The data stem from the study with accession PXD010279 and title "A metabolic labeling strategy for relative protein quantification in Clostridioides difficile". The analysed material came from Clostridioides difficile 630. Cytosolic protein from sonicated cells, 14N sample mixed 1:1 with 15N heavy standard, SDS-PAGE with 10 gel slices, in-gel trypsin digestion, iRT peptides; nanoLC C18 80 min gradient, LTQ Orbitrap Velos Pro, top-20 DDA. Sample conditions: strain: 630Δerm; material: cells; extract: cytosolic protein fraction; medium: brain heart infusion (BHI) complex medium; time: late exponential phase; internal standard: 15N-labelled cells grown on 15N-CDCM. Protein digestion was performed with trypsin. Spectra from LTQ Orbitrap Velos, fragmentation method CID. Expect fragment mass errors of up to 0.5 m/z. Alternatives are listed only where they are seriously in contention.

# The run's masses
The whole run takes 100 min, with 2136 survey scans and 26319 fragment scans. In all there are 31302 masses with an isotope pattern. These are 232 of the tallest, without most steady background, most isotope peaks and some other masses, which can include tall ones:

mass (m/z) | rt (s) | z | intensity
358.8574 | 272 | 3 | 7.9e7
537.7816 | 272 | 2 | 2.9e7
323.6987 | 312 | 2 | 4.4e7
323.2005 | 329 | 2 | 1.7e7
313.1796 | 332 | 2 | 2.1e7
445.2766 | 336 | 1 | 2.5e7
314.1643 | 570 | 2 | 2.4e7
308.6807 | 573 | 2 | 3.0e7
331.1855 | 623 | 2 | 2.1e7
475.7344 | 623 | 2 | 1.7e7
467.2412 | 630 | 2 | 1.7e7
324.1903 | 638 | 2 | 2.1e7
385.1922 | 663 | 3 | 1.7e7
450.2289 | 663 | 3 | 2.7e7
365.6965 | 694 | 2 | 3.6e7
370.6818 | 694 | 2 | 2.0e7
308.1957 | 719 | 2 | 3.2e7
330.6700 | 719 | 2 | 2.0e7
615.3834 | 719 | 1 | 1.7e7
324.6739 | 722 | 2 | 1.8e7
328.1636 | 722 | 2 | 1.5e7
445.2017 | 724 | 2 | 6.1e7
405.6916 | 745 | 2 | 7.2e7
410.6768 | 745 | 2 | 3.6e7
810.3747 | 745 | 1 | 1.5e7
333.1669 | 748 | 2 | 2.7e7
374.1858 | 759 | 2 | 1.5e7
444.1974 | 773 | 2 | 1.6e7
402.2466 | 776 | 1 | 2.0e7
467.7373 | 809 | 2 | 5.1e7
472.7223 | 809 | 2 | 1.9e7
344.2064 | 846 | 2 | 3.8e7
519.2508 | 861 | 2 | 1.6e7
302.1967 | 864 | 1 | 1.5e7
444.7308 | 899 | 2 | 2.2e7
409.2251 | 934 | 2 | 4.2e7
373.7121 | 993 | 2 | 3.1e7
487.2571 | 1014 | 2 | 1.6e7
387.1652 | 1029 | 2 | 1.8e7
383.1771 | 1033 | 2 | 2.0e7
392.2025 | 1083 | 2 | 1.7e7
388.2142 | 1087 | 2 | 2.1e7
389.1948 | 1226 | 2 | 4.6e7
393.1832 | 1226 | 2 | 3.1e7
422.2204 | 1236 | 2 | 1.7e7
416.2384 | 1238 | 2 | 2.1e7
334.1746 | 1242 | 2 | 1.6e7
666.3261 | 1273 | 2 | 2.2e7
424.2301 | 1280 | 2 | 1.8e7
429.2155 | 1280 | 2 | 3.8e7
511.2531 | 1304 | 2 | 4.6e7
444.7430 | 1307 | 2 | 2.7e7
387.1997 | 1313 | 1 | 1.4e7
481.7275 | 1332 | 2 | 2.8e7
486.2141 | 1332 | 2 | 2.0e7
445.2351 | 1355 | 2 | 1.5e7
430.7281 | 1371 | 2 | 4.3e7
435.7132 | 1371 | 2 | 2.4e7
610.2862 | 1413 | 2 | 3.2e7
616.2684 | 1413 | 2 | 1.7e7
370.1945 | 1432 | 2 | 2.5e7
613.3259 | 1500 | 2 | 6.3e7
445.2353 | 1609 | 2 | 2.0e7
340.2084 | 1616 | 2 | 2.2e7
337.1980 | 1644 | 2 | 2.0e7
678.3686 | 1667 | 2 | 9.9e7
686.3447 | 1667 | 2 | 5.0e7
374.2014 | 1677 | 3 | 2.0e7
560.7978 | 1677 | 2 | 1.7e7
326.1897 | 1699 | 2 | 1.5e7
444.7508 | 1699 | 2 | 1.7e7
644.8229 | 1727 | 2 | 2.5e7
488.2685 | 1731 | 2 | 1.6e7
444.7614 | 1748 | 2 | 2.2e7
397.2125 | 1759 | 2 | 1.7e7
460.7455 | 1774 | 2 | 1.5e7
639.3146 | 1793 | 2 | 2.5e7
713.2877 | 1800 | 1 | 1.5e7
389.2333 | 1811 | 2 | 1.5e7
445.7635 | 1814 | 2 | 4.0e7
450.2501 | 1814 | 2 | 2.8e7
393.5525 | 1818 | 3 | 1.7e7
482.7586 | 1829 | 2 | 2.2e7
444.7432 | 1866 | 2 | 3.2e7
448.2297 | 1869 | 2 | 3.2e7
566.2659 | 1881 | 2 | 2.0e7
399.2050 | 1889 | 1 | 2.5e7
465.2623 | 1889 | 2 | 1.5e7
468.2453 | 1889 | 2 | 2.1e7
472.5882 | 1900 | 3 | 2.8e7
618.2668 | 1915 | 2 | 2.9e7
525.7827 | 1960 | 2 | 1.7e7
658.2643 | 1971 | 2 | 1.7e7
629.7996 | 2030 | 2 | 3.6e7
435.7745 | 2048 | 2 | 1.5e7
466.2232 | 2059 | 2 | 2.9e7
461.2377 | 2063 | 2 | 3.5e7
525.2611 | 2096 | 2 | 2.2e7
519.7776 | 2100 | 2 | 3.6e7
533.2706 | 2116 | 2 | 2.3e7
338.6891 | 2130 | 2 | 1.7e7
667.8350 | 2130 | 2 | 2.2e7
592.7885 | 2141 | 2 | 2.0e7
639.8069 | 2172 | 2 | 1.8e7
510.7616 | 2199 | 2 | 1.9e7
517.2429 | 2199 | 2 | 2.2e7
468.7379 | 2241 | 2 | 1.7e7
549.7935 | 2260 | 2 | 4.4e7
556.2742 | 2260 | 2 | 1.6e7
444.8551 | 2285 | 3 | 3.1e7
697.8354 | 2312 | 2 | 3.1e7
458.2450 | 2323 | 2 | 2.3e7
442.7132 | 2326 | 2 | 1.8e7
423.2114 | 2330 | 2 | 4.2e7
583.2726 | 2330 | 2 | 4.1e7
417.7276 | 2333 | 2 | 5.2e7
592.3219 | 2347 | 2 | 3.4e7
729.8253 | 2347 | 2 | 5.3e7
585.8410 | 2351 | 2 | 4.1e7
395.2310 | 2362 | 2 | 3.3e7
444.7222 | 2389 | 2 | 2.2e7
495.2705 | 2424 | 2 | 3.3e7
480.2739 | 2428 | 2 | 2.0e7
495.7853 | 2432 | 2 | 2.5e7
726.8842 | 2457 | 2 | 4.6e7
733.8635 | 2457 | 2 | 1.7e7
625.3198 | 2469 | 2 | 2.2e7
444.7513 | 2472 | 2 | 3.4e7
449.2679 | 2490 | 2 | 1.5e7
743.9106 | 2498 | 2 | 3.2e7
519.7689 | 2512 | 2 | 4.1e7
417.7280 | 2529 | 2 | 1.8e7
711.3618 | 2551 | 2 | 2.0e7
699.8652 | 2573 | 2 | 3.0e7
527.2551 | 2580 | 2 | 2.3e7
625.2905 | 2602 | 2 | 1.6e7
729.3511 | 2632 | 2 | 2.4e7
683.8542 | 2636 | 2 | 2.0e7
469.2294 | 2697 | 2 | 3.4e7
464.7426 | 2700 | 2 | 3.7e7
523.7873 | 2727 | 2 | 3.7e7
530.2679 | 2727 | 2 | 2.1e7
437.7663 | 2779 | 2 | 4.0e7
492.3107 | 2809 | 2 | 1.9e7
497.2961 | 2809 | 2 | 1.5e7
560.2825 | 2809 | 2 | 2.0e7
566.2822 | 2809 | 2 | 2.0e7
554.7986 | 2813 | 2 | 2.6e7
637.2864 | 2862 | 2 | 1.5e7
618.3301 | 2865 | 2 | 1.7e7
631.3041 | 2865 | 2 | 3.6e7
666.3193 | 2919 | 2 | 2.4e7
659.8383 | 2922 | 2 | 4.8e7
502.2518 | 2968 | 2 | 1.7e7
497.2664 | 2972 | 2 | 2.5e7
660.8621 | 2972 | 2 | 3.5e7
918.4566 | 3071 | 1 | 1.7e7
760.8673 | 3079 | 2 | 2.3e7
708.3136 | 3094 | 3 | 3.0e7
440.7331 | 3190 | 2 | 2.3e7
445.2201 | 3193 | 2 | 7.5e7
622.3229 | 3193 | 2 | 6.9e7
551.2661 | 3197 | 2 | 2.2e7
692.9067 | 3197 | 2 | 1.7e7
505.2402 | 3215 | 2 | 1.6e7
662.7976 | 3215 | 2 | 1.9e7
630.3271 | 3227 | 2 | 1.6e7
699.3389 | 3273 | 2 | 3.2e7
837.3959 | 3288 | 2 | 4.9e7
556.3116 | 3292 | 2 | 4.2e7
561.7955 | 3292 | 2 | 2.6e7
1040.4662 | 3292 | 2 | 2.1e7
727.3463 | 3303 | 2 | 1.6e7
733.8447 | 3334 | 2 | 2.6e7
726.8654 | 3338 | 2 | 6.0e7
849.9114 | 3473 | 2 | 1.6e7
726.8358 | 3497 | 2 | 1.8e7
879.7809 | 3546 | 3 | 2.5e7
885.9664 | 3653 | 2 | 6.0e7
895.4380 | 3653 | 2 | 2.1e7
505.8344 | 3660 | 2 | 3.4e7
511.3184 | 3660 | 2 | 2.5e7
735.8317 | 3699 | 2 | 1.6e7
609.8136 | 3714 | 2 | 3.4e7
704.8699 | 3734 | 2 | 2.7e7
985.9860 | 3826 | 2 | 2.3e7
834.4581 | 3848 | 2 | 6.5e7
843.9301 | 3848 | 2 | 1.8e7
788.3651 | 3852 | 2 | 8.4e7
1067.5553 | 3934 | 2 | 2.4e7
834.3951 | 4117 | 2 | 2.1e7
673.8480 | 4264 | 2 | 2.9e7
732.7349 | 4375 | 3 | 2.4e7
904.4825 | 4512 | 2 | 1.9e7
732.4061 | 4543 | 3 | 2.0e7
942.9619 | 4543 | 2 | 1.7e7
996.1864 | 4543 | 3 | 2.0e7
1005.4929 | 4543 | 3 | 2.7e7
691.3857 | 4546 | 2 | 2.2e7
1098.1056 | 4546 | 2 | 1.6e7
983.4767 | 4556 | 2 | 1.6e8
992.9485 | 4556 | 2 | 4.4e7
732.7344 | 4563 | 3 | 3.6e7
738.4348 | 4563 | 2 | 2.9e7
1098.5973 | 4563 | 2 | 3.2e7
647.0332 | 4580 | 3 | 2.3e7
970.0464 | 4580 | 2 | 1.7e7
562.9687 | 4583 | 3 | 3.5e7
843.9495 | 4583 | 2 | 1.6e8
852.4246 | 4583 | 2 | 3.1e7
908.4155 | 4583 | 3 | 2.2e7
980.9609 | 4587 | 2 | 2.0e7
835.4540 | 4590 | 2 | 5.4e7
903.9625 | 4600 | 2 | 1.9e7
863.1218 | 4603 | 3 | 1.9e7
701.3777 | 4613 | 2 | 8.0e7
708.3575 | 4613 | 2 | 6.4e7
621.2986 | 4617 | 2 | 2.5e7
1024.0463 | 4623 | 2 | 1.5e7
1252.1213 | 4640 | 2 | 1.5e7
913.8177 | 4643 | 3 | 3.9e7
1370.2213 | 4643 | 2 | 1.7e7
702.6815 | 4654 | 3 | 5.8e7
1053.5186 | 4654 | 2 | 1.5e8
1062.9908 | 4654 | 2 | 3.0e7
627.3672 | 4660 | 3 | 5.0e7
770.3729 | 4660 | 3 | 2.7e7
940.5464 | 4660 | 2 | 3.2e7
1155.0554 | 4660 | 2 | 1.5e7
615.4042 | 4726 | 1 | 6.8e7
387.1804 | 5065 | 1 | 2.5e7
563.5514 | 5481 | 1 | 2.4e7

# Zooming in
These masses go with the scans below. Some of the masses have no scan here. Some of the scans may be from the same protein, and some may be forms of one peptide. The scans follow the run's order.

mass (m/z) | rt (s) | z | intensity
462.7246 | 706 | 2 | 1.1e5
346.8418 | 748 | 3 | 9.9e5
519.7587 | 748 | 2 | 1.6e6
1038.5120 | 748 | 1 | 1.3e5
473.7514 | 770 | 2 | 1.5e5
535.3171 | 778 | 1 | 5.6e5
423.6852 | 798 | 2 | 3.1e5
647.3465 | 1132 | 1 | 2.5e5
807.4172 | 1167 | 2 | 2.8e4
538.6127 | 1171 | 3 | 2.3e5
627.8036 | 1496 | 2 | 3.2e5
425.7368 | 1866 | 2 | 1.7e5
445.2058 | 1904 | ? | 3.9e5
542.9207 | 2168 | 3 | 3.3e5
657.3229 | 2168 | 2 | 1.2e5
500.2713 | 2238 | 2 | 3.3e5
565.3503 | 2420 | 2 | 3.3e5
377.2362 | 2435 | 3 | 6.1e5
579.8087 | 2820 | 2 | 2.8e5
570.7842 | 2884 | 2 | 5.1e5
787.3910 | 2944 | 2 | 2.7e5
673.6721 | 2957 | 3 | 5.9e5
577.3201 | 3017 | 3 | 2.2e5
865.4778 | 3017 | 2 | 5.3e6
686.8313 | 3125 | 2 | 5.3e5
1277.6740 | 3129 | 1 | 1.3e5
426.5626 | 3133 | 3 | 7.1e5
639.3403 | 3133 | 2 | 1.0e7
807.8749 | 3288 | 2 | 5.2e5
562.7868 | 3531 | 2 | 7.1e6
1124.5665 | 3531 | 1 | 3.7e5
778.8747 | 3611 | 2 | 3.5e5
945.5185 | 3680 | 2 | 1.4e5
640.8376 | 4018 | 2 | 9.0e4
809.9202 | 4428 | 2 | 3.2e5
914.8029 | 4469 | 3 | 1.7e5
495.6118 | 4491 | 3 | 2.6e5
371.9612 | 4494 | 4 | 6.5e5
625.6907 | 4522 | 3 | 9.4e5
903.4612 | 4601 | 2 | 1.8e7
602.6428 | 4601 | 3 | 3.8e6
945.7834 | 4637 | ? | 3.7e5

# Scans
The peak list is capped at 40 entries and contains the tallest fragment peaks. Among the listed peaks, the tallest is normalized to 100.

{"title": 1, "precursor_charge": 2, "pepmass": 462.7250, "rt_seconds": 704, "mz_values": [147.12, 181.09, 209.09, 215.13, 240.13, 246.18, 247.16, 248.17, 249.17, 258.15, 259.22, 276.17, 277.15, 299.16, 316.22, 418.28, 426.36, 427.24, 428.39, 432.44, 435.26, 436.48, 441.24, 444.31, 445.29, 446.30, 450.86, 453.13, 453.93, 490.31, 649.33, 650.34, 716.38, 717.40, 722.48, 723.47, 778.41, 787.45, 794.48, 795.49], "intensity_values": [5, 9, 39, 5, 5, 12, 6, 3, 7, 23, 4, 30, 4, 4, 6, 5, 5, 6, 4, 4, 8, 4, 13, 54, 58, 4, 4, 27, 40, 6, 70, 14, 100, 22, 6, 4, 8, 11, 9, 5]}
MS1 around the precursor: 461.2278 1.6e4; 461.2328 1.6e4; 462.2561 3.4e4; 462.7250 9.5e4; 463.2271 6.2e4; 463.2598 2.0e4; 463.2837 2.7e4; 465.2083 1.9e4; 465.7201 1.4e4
Fragment assignments:
147.12	y1
276.17	y2
490.31	y4
716.38	y6
787.45	y7
209.09	b2
435.26	b4
649.33	b6
778.41	b7
258.15	y2-18
181.09	a2
453.93	parent-18^2
650.34	b6 M+1
717.40	y6 M+1
First choice: HAPEVDEK (prob. 99%)
From: ABC-type transport system, extracellular solute-binding protein (CD630_19790, Q187U0)

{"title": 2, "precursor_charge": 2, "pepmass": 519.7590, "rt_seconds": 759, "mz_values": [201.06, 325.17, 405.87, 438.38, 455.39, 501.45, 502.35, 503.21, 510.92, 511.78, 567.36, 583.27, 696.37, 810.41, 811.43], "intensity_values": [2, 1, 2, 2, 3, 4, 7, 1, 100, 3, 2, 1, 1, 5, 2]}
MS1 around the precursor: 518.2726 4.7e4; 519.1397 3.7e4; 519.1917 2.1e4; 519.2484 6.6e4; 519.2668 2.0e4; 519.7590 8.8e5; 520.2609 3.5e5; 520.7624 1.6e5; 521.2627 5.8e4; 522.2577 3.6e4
Fragment assignments:
438.38	y3
810.41	y6
325.17	b3-18
583.27	b5-18
510.92	parent-18^2
811.43	y6 M+1
First choice: EVNEEYKK (prob. 98%)
From: Aminotransferase (aspB, Q18BK6)

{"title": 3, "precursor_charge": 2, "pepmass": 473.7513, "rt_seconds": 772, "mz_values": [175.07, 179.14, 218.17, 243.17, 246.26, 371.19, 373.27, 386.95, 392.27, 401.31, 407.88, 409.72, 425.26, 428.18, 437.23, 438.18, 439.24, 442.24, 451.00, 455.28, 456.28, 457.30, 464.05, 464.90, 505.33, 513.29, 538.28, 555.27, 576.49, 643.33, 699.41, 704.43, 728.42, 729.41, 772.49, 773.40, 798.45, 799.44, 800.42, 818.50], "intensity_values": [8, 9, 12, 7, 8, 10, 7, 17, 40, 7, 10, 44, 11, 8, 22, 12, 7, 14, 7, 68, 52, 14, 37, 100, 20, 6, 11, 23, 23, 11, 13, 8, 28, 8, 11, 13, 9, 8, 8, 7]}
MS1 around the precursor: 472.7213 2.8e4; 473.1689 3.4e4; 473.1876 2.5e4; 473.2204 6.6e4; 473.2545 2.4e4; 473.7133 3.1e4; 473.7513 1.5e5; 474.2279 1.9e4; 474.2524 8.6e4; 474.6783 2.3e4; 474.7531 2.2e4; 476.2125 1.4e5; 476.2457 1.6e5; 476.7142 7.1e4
Fragment assignments:
392.27	y4
505.33	y5
576.49	y6
704.43	y7
818.50	y8
409.72	y8^2
243.17	b3
371.19	b4
442.24	b5
555.27	b6
800.42	b9
425.26	b5-17
538.28	b6-17
464.90	parent-18^2
First choice: GANQAISASK (prob. 99%)
From: Ribokinase (rbsK, Q18D39)

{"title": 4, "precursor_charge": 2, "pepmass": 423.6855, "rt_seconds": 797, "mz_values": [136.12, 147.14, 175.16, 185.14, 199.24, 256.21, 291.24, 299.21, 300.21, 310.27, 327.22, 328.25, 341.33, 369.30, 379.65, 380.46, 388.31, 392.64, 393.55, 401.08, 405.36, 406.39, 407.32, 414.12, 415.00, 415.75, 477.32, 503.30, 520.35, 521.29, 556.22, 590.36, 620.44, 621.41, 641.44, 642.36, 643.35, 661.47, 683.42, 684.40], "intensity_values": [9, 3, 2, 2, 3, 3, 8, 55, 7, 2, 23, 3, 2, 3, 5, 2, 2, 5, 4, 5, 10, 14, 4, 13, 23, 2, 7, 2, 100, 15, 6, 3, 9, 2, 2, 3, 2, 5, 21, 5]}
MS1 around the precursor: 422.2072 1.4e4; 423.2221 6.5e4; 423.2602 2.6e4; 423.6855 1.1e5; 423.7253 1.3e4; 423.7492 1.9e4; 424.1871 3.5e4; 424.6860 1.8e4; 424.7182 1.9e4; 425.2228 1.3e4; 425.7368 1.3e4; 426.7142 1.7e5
Fragment assignments:
147.14	y1
291.24	y3
406.39	y4
520.35	y5
683.42	y6
327.22	b2
556.22	b4
643.35	b5
388.31	y4-18
503.30	y5-17
299.21	a2
415.00	parent-18^2
407.32	y4 M+1
521.29	y5 M+1
684.40	y6 M+1
First choice: YYNDSGK (prob. 99%)
From: serine-type D-Ala-D-Ala carboxypeptidase (CD630_05150, Q188W3)

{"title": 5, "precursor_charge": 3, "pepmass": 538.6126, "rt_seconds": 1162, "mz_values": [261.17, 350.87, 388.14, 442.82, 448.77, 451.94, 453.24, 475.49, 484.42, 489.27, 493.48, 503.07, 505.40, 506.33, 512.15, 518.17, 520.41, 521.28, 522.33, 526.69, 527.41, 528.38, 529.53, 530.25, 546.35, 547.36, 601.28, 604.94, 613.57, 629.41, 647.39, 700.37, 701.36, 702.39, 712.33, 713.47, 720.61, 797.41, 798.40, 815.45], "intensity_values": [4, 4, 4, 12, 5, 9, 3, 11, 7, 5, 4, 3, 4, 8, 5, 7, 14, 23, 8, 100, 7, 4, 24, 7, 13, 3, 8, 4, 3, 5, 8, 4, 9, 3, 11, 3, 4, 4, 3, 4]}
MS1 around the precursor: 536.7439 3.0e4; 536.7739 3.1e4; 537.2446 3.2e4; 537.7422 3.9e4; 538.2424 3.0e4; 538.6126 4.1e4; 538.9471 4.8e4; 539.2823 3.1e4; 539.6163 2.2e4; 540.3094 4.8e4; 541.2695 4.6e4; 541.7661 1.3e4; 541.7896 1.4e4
Fragment assignments:
388.14	y3
489.27	y4
546.35	y5
647.39	y6
451.94	y9^2
712.33	b7
484.42	b10^2
629.41	y6-18
700.37	y7-18
701.36	y7-17
475.49	b10-18^2
526.69	b11-17^2
442.82	y9-18^2 or y13-18^3
547.36	y5 M+1
702.39	y7-17 M+1
713.47	b7 M+1
First choice: VGNKPDTPSATGTVNR (prob. 90%)
From: Phosphosugar isomerase putative tagatose-6-phosphate ketose/aldose isomerase AgaS (CD630_34490, Q180U7)

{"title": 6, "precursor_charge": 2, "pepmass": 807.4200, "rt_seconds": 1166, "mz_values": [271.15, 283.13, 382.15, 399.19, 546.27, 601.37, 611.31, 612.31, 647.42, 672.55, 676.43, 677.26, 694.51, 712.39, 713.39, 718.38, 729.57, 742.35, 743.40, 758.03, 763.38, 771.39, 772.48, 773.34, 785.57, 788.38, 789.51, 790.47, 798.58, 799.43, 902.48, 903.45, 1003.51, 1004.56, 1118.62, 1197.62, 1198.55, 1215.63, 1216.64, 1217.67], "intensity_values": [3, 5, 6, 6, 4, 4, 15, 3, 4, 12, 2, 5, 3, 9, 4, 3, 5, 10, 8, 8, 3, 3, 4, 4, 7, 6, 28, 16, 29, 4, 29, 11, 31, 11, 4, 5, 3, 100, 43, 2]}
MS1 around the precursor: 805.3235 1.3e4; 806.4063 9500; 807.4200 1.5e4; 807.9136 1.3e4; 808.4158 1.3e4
The same neutral mass as scan 5, in a different charge state and at about the same time. The peaks in common include scan 5's b7, y5 and y6.
Fragment assignments:
546.27	y5
647.42	y6
718.38	y7
902.48	y9
1003.51	y10
1118.62	y11
1215.63	y12
672.55	y13^2
729.57	y14^2
758.03	y15^2
399.19	b4
611.31	b6
712.39	b7
788.38	y8-17
1197.62	y12-18
382.15	b4-17
798.58	parent-18^2
612.31	b6 M+1
713.39	b7 M+1
903.45	y9 M+1
1004.56	y10 M+1
1216.64	y12 M+1
First choice: VGNKPDTPSATGTVNR (prob. 90%)
From: Phosphosugar isomerase putative tagatose-6-phosphate ketose/aldose isomerase AgaS (CD630_34490, Q180U7)

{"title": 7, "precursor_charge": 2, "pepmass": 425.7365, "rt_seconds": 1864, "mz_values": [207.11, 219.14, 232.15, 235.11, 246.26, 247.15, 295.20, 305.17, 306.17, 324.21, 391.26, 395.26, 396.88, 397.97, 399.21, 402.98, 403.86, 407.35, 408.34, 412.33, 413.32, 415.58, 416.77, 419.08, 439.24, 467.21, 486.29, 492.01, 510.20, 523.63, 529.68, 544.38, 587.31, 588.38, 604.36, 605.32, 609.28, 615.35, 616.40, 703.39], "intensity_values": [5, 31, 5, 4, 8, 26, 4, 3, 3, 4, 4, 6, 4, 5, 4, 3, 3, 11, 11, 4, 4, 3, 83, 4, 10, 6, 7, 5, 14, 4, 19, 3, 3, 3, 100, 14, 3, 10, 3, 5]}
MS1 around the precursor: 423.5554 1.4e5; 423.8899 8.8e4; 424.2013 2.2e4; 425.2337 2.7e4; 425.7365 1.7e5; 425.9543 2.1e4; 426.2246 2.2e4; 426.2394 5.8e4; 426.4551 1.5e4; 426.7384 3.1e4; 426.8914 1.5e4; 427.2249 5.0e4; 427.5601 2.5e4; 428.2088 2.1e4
Fragment assignments:
246.26	y2
604.36	y6
703.39	y7
247.15	b2
391.26	b4
605.32	b6
219.14	a2
416.77	parent-18^2
First choice: FVGSVDVK (prob. 65%)
From: serine-type D-Ala-D-Ala carboxypeptidase (CD630_05150, Q188W3), if the peptide is right

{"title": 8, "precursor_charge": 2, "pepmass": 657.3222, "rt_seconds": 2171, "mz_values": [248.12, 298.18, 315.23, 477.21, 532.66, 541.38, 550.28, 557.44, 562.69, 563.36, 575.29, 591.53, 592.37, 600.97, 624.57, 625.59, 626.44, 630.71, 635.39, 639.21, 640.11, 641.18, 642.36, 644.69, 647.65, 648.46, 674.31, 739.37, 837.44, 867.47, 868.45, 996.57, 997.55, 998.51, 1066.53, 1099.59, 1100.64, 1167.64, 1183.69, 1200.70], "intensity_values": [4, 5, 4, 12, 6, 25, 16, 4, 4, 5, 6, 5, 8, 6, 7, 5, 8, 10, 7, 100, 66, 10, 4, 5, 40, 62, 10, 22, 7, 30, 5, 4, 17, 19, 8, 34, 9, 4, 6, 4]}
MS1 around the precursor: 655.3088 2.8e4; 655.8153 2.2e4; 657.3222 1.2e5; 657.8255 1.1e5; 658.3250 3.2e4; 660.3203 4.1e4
Fragment assignments:
248.12	y2
477.21	y4
739.37	y6
867.47	y7
998.51	y8
1099.59	y9
550.28	y9^2
1200.70	y10
600.97	y10^2
575.29	b5
674.31	b6
837.44	b7
1066.53	b9
1167.64	b10
541.38	y9-18^2
298.18	b3-18
648.46	parent-18^2
868.45	y7 M+1
1100.64	y9 M+1
First choice: ITTMQVYNDTK (prob. 99%)
From: serine-type D-Ala-D-Ala carboxypeptidase (CD630_05150, Q188W3)

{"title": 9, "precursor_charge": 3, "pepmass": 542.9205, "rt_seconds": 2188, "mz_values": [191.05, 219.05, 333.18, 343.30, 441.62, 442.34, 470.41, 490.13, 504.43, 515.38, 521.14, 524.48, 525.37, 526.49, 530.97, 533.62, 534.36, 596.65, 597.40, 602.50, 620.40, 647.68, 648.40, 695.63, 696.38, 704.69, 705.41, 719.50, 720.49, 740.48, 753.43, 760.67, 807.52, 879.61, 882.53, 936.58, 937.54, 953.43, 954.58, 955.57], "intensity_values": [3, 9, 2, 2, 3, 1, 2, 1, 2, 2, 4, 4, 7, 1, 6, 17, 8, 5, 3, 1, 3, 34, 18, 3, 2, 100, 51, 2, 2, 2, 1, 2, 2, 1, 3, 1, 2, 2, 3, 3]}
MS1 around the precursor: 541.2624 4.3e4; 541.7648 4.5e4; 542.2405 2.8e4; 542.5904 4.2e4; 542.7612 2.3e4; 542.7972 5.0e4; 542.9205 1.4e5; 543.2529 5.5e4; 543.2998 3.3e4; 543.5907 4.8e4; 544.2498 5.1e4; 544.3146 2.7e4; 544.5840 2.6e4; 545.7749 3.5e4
Fragment assignments: none made
First choice: no peptide assigned

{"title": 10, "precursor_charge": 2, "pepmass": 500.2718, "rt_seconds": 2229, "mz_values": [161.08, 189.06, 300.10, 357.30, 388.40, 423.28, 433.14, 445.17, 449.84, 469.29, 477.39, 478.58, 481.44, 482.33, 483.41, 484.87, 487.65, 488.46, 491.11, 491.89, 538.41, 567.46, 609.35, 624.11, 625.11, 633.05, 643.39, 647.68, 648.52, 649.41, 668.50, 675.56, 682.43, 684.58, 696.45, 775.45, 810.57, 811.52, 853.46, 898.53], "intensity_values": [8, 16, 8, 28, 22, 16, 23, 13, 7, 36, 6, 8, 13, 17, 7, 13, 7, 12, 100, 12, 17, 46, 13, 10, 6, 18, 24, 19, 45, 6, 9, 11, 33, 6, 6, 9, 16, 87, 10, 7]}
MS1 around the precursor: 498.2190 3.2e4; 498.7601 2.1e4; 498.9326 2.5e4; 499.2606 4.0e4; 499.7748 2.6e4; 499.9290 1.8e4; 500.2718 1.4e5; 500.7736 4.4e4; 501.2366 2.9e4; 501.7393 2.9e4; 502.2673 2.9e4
Fragment assignments:
357.30	y3
567.46	y5
682.43	y6
811.52	y7
898.53	y8
449.84	y8^2
189.06	b2
433.14	b4
643.39	b6
853.46	b8
300.10	b3-18
161.08	a2
491.11	parent-18^2
First choice: TSEDPLPIK (prob. 99%)
From: ABC-type transport system, extracellular solute-binding protein (CD630_19790, Q187U0)

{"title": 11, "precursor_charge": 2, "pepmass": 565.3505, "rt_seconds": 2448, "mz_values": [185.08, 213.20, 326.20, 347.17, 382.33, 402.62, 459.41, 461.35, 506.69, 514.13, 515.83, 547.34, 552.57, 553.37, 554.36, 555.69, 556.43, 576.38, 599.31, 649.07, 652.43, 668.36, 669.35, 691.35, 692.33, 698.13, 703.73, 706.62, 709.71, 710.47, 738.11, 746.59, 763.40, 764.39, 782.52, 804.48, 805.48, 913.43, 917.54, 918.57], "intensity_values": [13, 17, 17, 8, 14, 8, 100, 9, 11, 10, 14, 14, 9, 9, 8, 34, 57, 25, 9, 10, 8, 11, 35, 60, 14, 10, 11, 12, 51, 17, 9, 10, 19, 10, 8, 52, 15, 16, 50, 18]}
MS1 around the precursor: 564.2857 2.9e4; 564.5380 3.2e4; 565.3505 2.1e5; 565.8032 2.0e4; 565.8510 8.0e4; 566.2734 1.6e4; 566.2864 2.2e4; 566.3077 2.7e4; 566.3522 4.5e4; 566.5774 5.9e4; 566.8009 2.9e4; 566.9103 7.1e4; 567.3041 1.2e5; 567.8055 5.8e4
Fragment assignments:
576.38	y5
691.35	y6
804.48	y7
917.54	y8
459.41	y8^2
515.83	y9^2
213.20	b2
326.20	b3
185.08	a2
556.43	parent-18^2
692.33	y6 M+1
805.48	y7 M+1
918.57	y8 M+1
First choice: VIIIDSVSKR (prob. 99%)
From: Aminotransferase (aspB, Q18BK6)

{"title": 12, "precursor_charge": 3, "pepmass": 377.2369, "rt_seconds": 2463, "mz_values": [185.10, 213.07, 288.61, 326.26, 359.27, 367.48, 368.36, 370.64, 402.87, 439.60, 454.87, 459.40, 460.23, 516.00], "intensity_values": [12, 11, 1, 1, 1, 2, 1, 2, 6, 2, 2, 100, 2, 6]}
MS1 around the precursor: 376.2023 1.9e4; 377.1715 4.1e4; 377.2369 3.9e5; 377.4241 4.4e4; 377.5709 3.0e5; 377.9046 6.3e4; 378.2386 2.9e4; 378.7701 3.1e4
Same neutral mass as scan 11, at another charge and at about the same time. Recurring here: scan 11's b2, y8^2 and y9^2.
Fragment assignments:
402.87	y7^2
459.40	y8^2
516.00	y9^2
213.07	b2
185.10	a2
First choice: VIIIDSVSKR (prob. 99%)
From: Aminotransferase (aspB, Q18BK6)

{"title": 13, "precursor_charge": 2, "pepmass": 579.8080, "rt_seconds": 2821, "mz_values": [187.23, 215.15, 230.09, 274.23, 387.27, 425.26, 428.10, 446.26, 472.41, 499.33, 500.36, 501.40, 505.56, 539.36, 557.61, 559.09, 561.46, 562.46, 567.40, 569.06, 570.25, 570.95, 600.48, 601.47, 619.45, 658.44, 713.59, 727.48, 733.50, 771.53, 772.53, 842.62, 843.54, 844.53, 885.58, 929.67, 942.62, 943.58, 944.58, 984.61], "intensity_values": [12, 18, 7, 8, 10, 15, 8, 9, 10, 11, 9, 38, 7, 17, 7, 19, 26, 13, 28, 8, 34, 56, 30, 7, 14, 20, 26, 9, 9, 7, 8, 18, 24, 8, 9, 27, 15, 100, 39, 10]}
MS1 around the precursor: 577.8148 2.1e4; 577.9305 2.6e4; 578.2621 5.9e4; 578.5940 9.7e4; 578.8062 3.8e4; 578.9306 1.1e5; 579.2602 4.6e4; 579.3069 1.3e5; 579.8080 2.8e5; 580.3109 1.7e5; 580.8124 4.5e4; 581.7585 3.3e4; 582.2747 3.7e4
Fragment assignments:
274.23	y2
387.27	y3
501.40	y4
600.48	y5
713.59	y6
842.62	y7
929.67	y8
230.09	b2
446.26	b4
658.44	b6
772.53	b7
885.58	b8
984.61	b9
570.95	parent-18^2
601.47	y5 M+1
First choice: NDSELVNIVR (prob. 99%)
From: Peptidase M20 domain-containing protein 2 (CD630_07790, Q189X4)

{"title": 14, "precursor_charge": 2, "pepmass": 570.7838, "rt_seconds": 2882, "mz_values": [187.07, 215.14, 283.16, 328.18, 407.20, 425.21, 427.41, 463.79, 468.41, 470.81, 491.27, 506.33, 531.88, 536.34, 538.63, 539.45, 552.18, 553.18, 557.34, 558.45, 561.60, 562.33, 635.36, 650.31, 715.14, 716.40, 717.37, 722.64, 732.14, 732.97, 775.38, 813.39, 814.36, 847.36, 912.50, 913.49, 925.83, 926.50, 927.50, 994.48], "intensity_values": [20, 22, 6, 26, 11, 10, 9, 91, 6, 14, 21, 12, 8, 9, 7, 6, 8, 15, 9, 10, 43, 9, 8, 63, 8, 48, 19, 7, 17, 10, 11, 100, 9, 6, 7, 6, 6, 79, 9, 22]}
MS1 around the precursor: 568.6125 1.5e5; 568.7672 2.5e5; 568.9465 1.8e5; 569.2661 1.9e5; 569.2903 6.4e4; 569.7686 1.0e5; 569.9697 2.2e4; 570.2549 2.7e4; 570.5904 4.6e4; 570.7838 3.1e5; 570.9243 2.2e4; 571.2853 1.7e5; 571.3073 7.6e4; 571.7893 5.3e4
Fragment assignments:
536.34	y4
650.31	y5
813.39	y6
926.50	y7
463.79	y7^2
215.14	b2
328.18	b3
491.27	b4
847.36	b7
994.48	b8
716.40	b6-18
187.07	a2
407.20	y3 or y6^2
561.60	parent-18^2
814.36	y6 M+1
927.50	y7 M+1
First choice: DVLYNELM[+15.9949]K (prob. 99%)
From: Aminotransferase (aspB, Q18BK6)

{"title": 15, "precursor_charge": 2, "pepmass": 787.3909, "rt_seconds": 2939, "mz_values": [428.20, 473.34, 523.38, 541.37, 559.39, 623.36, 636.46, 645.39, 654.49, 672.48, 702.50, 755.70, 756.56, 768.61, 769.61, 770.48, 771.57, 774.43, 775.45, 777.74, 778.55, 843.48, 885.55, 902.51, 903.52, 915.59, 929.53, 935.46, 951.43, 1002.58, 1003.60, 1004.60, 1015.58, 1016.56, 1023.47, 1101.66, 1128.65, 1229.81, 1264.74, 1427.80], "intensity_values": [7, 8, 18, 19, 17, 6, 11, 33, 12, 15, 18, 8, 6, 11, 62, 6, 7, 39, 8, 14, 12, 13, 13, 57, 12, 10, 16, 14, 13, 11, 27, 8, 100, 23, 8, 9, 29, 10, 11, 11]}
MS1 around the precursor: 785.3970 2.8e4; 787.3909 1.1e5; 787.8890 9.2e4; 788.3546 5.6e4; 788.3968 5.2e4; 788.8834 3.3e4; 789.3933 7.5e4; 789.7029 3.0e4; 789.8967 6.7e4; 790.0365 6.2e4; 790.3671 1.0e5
Fragment assignments:
473.34	y3
645.39	y5
774.43	y6
902.51	y7
1015.58	y8
1128.65	y9
1229.81	y10
702.50	y12^2
559.39	b6
672.48	b7
929.53	b9
1101.66	b11
1264.74	b12
1427.80	b13
885.55	y7-17
428.20	b5-18
541.37	b6-18
654.49	b7-18
775.45	y6 M+1
903.52	y7 M+1
1016.56	y8 M+1
First choice: GISSTIIQEN[+0.9840]GYYK (prob. 95%)
From: Sporulation protein (CD630_27170, Q183F0)

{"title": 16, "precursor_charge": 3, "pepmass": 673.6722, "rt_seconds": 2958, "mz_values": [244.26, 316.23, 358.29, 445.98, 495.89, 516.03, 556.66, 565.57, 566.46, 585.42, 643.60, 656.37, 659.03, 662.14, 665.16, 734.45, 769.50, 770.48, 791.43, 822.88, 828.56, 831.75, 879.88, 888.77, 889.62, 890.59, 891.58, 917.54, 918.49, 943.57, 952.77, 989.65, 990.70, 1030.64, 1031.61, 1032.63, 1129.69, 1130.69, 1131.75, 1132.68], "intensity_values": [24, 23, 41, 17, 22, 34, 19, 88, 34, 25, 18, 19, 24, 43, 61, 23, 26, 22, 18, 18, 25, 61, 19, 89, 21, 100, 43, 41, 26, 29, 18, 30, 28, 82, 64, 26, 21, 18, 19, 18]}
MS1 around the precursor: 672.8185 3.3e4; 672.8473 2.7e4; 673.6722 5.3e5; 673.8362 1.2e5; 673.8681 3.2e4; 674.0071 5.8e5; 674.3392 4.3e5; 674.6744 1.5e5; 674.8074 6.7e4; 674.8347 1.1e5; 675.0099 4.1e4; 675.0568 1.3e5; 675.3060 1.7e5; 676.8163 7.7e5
Fragment assignments:
244.26	y2
358.29	y3
585.42	y5
828.56	y7
943.57	y8
1030.64	y9
516.03	y9^2
1129.69	y10
565.57	y10^2
643.60	y12^2
734.45	b6
791.43	b7
890.59	b8
445.98	b8^2
989.65	b9
831.75	b15^2
888.77	b16^2
891.58	b8 M+1
1031.61	y9 M+1
1130.69	y10 M+1
First choice: VDKDLYGVVSDNENINPK (prob. 99%)
From: serine-type D-Ala-D-Ala carboxypeptidase (CD630_05150, Q188W3)

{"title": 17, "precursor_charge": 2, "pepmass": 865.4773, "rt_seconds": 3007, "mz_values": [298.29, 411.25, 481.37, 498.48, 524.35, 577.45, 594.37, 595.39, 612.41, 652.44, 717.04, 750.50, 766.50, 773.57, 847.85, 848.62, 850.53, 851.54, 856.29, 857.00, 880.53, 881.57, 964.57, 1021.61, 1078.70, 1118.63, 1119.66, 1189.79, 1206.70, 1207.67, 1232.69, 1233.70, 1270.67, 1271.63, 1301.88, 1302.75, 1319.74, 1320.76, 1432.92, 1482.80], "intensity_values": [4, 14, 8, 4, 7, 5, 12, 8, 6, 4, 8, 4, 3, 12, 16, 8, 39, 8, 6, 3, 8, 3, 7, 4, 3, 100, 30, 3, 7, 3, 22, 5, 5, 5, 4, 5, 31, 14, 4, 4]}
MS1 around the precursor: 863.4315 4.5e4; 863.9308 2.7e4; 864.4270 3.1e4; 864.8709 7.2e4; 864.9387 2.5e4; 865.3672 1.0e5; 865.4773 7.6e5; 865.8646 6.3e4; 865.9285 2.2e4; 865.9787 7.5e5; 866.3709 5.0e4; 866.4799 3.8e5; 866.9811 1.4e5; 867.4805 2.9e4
Fragment assignments:
524.35	y4
652.44	y6
850.53	y8
964.57	y9
1021.61	y10
1118.63	y11
1232.69	y12
1319.74	y13
1432.92	y14
717.04	y14^2
773.57	y15^2
298.29	b3
498.48	b5
612.41	b6
766.50	b8
880.53	b9
1078.70	b11
1206.70	b13
1482.80	b15
577.45	y5-18
481.37	b5-17
594.37	b6-18
1189.79	b13-17
411.25	y3 or b4
851.54	y8 M+1
881.57	b9 M+1
1119.66	y11 M+1
1207.67	b13 M+1
1233.70	y12 M+1
1320.76	y13 M+1
First choice: AIILSNPGNPTGAIYTK (prob. 99%)
From: Aminotransferase (aspB, Q18BK6)

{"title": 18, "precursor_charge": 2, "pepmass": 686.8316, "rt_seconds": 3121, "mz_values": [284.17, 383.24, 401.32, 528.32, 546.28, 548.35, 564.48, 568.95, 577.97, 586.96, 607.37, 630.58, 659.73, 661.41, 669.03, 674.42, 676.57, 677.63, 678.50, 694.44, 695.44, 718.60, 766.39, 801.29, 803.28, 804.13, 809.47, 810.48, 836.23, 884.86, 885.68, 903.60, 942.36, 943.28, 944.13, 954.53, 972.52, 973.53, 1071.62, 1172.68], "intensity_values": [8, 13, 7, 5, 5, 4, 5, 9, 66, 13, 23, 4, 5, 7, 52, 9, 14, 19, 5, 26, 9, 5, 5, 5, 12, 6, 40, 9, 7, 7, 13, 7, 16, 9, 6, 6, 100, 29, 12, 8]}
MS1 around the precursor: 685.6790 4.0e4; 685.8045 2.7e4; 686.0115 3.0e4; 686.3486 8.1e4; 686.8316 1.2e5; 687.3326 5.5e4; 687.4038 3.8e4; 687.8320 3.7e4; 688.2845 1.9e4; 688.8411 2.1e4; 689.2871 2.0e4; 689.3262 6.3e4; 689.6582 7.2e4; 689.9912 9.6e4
Fragment assignments:
607.37	y5
694.44	y6
809.47	y7
972.52	y8
1071.62	y9
1172.68	y10
586.96	y10^2
630.58	y11^2
401.32	b4
564.48	b5
766.39	b7
954.53	y8-18
577.97	y10-18^2
284.17	b3-18
383.24	b4-18
546.28	b5-18
661.41	b6-18
695.44	y6 M+1
810.48	y7 M+1
973.53	y8 M+1
First choice: ISTVYDSPMGFR (prob. 99%)
From: Phosphosugar isomerase putative tagatose-6-phosphate ketose/aldose isomerase AgaS (CD630_34490, Q180U7)

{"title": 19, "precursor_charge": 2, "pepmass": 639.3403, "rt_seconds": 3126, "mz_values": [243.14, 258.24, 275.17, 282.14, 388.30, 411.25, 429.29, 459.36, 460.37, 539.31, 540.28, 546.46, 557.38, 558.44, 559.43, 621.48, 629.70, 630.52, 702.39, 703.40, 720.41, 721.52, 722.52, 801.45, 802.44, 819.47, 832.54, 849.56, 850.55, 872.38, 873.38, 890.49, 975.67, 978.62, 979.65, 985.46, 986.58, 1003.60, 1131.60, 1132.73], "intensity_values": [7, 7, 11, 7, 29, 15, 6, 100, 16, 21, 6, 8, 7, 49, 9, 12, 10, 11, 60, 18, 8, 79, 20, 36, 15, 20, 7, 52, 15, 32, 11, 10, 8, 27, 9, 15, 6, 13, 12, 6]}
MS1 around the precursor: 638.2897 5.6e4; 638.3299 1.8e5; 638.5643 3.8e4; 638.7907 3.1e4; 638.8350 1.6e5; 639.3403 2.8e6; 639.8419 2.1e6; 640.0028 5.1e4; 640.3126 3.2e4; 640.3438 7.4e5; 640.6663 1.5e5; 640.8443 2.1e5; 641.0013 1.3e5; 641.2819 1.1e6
Fragment assignments:
275.17	y2
388.30	y3
459.36	y4
558.44	y5
721.52	y6
849.56	y7
978.62	y8
546.46	y9^2
429.29	b4
557.38	b5
720.41	b6
819.47	b7
890.49	b8
1003.60	b9
1131.60	b10
258.24	y2-17
832.54	y7-17
282.14	b3-18
411.25	b4-18
539.31	b5-18
702.39	b6-18
801.45	b7-18
630.52	parent-18^2
460.37	y4 M+1
559.43	y5 M+1
722.52	y6 M+1
850.55	y7 M+1
979.65	y8 M+1
1132.73	b10 M+1
First choice: EGLEQYVALQK (prob. 99%)
From: Aminotransferase (aspB, Q18BK6)

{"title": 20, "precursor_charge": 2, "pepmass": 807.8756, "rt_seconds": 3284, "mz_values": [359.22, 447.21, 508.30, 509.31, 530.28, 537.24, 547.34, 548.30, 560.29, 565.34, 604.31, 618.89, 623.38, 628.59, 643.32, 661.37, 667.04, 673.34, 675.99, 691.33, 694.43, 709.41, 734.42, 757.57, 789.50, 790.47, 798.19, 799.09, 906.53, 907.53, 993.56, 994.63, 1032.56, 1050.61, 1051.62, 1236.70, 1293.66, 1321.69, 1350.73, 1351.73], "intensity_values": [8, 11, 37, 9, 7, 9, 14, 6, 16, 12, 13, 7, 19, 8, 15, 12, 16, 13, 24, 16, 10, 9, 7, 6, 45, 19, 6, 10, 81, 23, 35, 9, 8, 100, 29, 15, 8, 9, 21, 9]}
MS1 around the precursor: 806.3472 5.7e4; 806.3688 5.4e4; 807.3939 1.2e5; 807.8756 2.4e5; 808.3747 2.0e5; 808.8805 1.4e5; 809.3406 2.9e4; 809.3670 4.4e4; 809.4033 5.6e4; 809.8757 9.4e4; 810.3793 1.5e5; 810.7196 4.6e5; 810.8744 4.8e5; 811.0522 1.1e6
Fragment assignments:
906.53	y8
993.56	y9
1050.61	y10
1236.70	y11
618.89	y11^2
1350.73	y13
675.99	y13^2
757.57	y14^2
565.34	b5
709.41	b7
1321.69	b13
1032.56	y10-18
667.04	y13-18^2
547.34	b5-18
604.31	b6-18
691.33	b7-18
537.24	a5
799.09	parent-18^2
907.53	y8 M+1
994.63	y9 M+1
1051.62	y10 M+1
1351.73	y13 M+1
First choice: TYGGWGSPSEEAVFK (prob. 99%)
From: ABC-type transport system, extracellular solute-binding protein (CD630_19790, Q187U0)

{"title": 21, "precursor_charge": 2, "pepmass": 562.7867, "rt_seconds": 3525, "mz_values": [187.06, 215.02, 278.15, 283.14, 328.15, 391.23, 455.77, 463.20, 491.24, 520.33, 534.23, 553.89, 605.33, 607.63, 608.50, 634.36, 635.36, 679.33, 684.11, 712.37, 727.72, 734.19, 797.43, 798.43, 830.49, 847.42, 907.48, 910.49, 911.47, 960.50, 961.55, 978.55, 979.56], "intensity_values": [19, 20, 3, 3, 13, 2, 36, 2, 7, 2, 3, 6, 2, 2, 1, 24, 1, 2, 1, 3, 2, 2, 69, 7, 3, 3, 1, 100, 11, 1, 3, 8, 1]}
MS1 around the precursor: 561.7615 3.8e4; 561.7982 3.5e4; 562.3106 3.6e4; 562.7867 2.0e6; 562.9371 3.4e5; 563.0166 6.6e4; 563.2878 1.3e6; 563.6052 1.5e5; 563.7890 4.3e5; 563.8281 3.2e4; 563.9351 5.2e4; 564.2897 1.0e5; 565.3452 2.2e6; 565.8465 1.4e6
Against scan 14, the neutral mass is about 15.99 Da lighter. Shared peaks include scan 14's b2, b3, b4 and b7. Shifted by that mass: scan 14's b8 to 978.55, y4 to 520.33, y5 to 634.36, y6 to 797.43, y7 to 910.49.
Fragment assignments:
278.15	y2
391.23	y3
520.33	y4
634.36	y5
797.43	y6
910.49	y7
455.77	y7^2
215.02	b2
328.15	b3
491.24	b4
605.33	b5
847.42	b7
978.55	b8
830.49	b7-17
960.50	b8-18
961.55	b8-17
187.06	a2
553.89	parent-18^2
635.36	y5 M+1
798.43	y6 M+1
911.47	y7 M+1
979.56	b8 M+1
First choice: DVLYNELMK (prob. 99%)
From: Aminotransferase (aspB, Q18BK6)

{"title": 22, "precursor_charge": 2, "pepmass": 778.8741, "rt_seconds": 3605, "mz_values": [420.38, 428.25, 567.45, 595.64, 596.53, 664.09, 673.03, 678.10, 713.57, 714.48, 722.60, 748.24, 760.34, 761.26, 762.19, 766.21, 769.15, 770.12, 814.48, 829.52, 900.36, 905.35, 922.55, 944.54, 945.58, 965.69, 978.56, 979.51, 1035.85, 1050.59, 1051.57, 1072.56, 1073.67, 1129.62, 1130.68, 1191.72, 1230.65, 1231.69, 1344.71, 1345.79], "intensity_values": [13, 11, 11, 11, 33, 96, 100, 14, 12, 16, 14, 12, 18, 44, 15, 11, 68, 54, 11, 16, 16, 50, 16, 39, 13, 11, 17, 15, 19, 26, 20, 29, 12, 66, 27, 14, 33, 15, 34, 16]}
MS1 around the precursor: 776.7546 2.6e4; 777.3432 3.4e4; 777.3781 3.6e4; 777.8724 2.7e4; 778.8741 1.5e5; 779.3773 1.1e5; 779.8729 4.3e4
Fragment assignments:
420.38	y4
567.45	y5
714.48	y6
829.52	y7
944.54	y8
1072.56	y9
1129.62	y10
1230.65	y11
1344.71	y12
673.03	y12^2
722.60	y13^2
428.25	b4
664.09	y12-18^2
713.57	y13-18^2
1191.72	b11-17
945.58	y8 M+1
1073.67	y9 M+1
1130.68	y10 M+1
1231.69	y11 M+1
1345.79	y12 M+1
First choice: IVNTGQDDFFAAMK (prob. 99%)
From: ABC-type transport system, extracellular solute-binding protein (CD630_19790, Q187U0)

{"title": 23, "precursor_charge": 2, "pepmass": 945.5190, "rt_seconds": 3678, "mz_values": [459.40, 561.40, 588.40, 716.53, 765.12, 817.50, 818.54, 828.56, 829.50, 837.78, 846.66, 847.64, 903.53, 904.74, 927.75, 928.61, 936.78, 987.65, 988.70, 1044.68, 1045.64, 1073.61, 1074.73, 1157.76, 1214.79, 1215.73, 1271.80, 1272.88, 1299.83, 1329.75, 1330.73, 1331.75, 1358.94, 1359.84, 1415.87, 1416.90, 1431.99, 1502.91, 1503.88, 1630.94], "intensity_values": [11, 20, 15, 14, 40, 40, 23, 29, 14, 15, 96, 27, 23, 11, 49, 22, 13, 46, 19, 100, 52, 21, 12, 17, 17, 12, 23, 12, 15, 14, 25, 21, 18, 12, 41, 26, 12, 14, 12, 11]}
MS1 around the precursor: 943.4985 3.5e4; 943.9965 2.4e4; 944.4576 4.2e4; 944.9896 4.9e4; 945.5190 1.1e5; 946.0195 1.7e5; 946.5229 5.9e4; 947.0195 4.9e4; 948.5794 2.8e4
Fragment assignments:
459.40	y4
588.40	y5
716.53	y6
817.50	y7
987.65	y9
1044.68	y10
1157.76	y11
1214.79	y12
1271.80	y13
1358.94	y14
1415.87	y15
765.12	y16^2
903.53	b10
1073.61	b12
1431.99	b15
1502.91	b16
1630.94	b17
837.78	y17-18^2
828.56	b9-18
846.66	b9 or y17^2
936.78	parent-18^2
818.54	y7 M+1
829.50	b9-18 M+1
988.70	y9 M+1
1045.64	y10 M+1
1074.73	b12 M+1
1215.73	y12 M+1
1272.88	y13 M+1
1359.84	y14 M+1
1416.90	y15 M+1
1503.88	b16 M+1
First choice: VVYLGSGGLGGLTQEAQLK (prob. 99%)
From: Phosphosugar isomerase putative tagatose-6-phosphate ketose/aldose isomerase AgaS (CD630_34490, Q180U7)

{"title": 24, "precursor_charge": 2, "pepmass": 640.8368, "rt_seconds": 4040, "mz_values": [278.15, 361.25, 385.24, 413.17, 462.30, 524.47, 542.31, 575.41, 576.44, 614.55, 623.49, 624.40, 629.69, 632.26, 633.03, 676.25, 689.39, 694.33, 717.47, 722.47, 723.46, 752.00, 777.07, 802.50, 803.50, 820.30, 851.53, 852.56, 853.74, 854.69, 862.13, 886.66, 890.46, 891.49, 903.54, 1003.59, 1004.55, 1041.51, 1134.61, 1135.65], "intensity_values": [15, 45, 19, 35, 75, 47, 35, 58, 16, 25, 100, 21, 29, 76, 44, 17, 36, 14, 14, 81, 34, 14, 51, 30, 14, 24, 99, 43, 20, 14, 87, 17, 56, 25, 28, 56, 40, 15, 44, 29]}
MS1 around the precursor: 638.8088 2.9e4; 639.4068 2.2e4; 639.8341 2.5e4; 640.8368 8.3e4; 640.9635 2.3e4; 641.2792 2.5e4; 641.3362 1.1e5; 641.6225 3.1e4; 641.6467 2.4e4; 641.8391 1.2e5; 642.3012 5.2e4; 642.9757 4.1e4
Against scan 21, this peptide measures about 156.10 Da heavier. The peaks in common include that scan's y2. Moved by the same mass: scan 21's b7 to 1003.59 (b8 here), b8 to 1134.61 (b9 here).
Fragment assignments:
278.15	y2
890.46	b7
1003.59	b8
1134.61	b9
632.26	parent-18^2
891.49	b7 M+1
1004.55	b8 M+1
1135.65	b9 M+1
First choice: RDVLYNELMK (prob. 90%)
From: Aminotransferase (aspB, Q18BK6)

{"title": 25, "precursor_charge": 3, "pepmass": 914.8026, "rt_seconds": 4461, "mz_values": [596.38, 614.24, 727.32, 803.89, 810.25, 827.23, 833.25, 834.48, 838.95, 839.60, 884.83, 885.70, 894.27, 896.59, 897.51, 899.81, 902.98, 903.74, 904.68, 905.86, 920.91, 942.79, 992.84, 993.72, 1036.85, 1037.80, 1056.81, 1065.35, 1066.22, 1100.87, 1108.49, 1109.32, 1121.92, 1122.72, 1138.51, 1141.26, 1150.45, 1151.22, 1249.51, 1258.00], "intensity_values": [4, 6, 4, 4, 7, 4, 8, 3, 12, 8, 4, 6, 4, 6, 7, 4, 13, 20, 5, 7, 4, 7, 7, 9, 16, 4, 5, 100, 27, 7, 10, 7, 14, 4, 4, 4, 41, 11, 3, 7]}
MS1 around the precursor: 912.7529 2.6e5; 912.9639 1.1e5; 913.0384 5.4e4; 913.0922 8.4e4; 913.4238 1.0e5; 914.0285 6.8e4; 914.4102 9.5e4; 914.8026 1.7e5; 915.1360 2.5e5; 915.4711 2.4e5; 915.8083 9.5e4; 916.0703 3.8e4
Fragment assignments:
903.74	y8
942.79	y17^2
1036.85	y19^2
1065.35	y20^2
1121.92	y21^2
1150.45	y22^2
838.95	y24^3
614.24	b6
596.38	b6-18
904.68	y8 M+1
First choice: DLSQGIGSTDTGNLTHEIPAIQAYIK (prob. 90%)
From: Peptidase M20 domain-containing protein 2 (CD630_07790, Q189X4)

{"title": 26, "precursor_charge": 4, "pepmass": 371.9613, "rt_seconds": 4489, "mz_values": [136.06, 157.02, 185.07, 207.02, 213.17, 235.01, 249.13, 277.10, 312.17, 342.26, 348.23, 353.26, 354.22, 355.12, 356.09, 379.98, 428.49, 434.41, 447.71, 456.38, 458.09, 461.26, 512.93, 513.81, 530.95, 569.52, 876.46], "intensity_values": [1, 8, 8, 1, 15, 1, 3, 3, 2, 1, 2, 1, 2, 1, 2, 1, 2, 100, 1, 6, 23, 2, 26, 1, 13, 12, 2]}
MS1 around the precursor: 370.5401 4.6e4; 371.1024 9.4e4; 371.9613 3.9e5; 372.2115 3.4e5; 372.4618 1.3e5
Fragment assignments:
312.17	y2
213.17	y3^2
456.38	y7^2
512.93	y8^2
569.52	y9^2
434.41	y10^3
458.09	y11^3
185.07	b2
530.95	b9^2
First choice: LAYILNEKDLHR (prob. 99%)
From: Aminotransferase (aspB, Q18BK6)

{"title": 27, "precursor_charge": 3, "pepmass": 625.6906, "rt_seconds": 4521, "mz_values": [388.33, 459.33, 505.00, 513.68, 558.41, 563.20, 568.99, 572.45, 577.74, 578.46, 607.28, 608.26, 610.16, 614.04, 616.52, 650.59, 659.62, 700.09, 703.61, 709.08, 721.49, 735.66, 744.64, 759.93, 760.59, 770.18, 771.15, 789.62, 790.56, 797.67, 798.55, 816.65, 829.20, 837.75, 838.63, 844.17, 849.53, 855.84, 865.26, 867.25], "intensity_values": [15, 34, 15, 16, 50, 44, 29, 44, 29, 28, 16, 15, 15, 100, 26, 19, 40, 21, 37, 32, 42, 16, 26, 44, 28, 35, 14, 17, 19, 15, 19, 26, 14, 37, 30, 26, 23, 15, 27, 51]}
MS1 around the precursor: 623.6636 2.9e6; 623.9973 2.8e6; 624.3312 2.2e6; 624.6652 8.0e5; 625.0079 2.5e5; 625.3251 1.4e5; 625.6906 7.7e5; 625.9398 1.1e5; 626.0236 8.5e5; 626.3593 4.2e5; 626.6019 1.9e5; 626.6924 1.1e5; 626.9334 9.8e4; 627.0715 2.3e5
Compared with scan 19, the neutral mass is about 597.38 Da heavier. Recurring here: scan 19's y3, y4, y5, y6 and y7.
Fragment assignments:
388.33	y3
459.33	y4
558.41	y5
721.49	y6
849.53	y7
703.61	y12^2
759.93	y13^2
816.65	y14^2
867.25	y15^2
577.74	b11^2
659.62	b12^2
709.08	b13^2
744.64	b14^2
865.26	b16^2
505.00	b10-18^2
568.99	b11-18^2
650.59	b12-18^2
700.09	b13-18^2
735.66	b14-18^2
First choice: AATLLKEGLEQYVALQK (prob. 99%)
From: Aminotransferase (aspB, Q18BK6)

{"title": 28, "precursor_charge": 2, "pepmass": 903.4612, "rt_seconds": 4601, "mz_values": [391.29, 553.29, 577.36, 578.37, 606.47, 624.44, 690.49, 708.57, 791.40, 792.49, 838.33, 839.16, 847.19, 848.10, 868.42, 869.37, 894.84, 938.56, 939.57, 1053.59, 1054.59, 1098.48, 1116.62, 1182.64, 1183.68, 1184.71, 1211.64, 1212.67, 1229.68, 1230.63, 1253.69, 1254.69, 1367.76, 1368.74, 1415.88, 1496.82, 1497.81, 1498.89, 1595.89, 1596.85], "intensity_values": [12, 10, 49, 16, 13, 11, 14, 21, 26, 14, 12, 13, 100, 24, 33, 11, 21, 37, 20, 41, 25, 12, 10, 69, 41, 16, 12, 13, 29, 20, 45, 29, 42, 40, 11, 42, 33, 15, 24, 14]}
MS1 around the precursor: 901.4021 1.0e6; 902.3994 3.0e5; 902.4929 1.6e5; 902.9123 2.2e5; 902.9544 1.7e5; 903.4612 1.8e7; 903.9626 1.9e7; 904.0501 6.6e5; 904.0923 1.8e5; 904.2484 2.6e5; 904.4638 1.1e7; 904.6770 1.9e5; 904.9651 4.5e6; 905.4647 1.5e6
Fragment assignments:
391.29	y3
577.36	y4
690.49	y5
791.40	y6
938.56	y7
1053.59	y8
1182.64	y9
1253.69	y10
1367.76	y11
1496.82	y12
1595.89	y13
847.19	y14^2
553.29	b5
624.44	b6
868.42	b8
1116.62	b10
1229.68	b11
1415.88	b12
606.47	b6-18
1098.48	b10-18
1211.64	b11-18
1212.67	b11-17
894.84	parent-18^2
578.37	y4 M+1
792.49	y6 M+1
869.37	b8 M+1
939.57	y7 M+1
1054.59	y8 M+1
1183.68	y9 M+1
1230.63	b11 M+1
1254.69	y10 M+1
1368.74	y11 M+1
1497.81	y12 M+1
1596.85	y13 M+1
First choice: LPVENAEDFTIWMLK (prob. 99%)
From: Aminotransferase (aspB, Q18BK6)

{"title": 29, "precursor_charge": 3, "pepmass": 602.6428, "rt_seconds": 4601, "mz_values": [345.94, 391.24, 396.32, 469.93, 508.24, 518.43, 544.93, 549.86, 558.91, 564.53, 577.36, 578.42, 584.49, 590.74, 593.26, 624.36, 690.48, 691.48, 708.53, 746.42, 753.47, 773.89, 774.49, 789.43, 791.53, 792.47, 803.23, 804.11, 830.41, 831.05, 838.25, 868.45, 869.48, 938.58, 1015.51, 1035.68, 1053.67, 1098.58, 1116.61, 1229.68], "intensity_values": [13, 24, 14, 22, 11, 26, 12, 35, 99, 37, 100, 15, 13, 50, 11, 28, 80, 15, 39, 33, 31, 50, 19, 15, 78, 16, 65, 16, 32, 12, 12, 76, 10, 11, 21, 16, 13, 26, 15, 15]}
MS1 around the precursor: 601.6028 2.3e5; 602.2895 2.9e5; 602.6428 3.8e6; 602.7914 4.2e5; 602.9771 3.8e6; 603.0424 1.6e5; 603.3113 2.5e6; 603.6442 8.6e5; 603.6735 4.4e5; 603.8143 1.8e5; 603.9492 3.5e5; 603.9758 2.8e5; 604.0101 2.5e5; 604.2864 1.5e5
The same neutral mass as scan 28, at another charge and at about the same time. Shared peaks include scan 28's b10, b11, y3, y4, y5, y6, y7 and y8.
Fragment assignments:
391.24	y3
577.36	y4
690.48	y5
345.94	y5^2
791.53	y6
396.32	y6^2
938.58	y7
469.93	y7^2
1053.67	y8
624.36	b6
753.47	b7
868.45	b8
1015.51	b9
508.24	b9^2
1116.61	b10
558.91	b10^2
1229.68	b11
708.53	b12^2
773.89	b13^2
830.41	b14^2
518.43	y8-18^2
789.43	y13-18^2
1098.58	b10-18
549.86	b10-18^2
578.42	y4 M+1
691.48	y5 M+1
792.47	y6 M+1
869.48	b8 M+1
First choice: LPVENAEDFTIWMLK (prob. 99%)
From: Aminotransferase (aspB, Q18BK6)

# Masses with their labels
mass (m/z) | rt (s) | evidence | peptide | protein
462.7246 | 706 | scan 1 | HAPEVDEK | ABC-type transport system, extracellular solute-binding protein (Q187U0)
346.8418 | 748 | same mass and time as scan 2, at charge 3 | EVNEEYKK | aspB
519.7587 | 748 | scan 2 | EVNEEYKK | aspB
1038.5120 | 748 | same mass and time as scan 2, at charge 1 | EVNEEYKK | aspB
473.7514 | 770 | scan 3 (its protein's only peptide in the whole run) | GANQAISASK | rbsK (rests on one peptide)
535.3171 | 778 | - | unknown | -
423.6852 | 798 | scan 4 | YYNDSGK | serine-type D-Ala-D-Ala carboxypeptidase (Q188W3)
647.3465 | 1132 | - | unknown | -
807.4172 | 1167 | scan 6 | VGNKPDTPSATGTVNR | Phosphosugar isomerase putative tagatose-6-phosphate ketose/aldose isomerase AgaS (Q180U7)
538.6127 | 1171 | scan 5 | VGNKPDTPSATGTVNR | Phosphosugar isomerase putative tagatose-6-phosphate ketose/aldose isomerase AgaS (Q180U7)
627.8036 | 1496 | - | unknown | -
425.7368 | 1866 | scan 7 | FVGSVDVK (uncertain) | serine-type D-Ala-D-Ala carboxypeptidase (Q188W3), if the peptide is right
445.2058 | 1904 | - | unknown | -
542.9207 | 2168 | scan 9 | unknown | -
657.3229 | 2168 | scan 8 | ITTMQVYNDTK | serine-type D-Ala-D-Ala carboxypeptidase (Q188W3)
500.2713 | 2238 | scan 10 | TSEDPLPIK | ABC-type transport system, extracellular solute-binding protein (Q187U0)
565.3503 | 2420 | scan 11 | VIIIDSVSKR | aspB
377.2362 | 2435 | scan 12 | VIIIDSVSKR | aspB
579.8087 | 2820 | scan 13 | NDSELVNIVR | Peptidase M20 domain-containing protein 2 (Q189X4)
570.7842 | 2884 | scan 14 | DVLYNELM[+15.9949]K | aspB
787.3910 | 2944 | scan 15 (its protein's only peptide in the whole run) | GISSTIIQEN[+0.9840]GYYK | Sporulation protein (Q183F0) (rests on one peptide)
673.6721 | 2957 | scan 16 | VDKDLYGVVSDNENINPK | serine-type D-Ala-D-Ala carboxypeptidase (Q188W3)
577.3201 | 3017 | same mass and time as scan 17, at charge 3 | AIILSNPGNPTGAIYTK | aspB
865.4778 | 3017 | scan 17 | AIILSNPGNPTGAIYTK | aspB
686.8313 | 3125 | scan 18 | ISTVYDSPMGFR | Phosphosugar isomerase putative tagatose-6-phosphate ketose/aldose isomerase AgaS (Q180U7)
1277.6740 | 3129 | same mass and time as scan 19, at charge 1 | EGLEQYVALQK | aspB
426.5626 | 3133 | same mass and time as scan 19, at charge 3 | EGLEQYVALQK | aspB
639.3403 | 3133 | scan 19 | EGLEQYVALQK | aspB
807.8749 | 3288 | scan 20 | TYGGWGSPSEEAVFK | ABC-type transport system, extracellular solute-binding protein (Q187U0)
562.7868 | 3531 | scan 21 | DVLYNELMK | aspB
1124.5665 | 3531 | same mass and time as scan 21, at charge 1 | DVLYNELMK | aspB
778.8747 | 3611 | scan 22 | IVNTGQDDFFAAMK | ABC-type transport system, extracellular solute-binding protein (Q187U0)
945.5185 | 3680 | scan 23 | VVYLGSGGLGGLTQEAQLK | Phosphosugar isomerase putative tagatose-6-phosphate ketose/aldose isomerase AgaS (Q180U7)
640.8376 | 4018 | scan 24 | RDVLYNELMK | aspB
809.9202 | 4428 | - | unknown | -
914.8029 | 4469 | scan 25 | DLSQGIGSTDTGNLTHEIPAIQAYIK | Peptidase M20 domain-containing protein 2 (Q189X4)
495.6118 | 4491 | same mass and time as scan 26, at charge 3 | LAYILNEKDLHR | aspB
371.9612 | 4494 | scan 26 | LAYILNEKDLHR | aspB
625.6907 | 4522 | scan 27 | AATLLKEGLEQYVALQK | aspB
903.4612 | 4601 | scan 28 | LPVENAEDFTIWMLK | aspB
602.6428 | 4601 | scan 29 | LPVENAEDFTIWMLK | aspB
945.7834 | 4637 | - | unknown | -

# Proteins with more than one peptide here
- Scans 1, 10, 20 and 22: 4 peptides of ABC-type transport system, extracellular solute-binding protein (CD630_19790, Q187U0). These scans cover residues 107-115, 146-160, 175-188 and 272-279 of its 337 residues.
- Scans 2, 11, 12, 14, 17, 19, 21, 24, 26, 27, 28 and 29: 9 peptides of Aminotransferase (aspB, Q18BK6). These scans cover residues 165-181, 227-236, 289-296, 298-307, 326-340 and 370-398 of its 398 residues.
- Scans 4, 8 and 16: 3 peptides of serine-type D-Ala-D-Ala carboxypeptidase (CD630_05150, Q188W3). These scans cover residues 204-214, 322-339 and 360-366 of its 409 residues. Scan 7 may belong here too.
- Scans 5, 6, 18 and 23: 3 peptides of Phosphosugar isomerase putative tagatose-6-phosphate ketose/aldose isomerase AgaS (CD630_34490, Q180U7). These scans cover residues 232-250, 259-270 and 362-377 of its 387 residues.
- Scans 13 and 25: 2 peptides of Peptidase M20 domain-containing protein 2 (CD630_07790, Q189X4). These scans cover residues 290-299 and 313-338 of its 381 residues.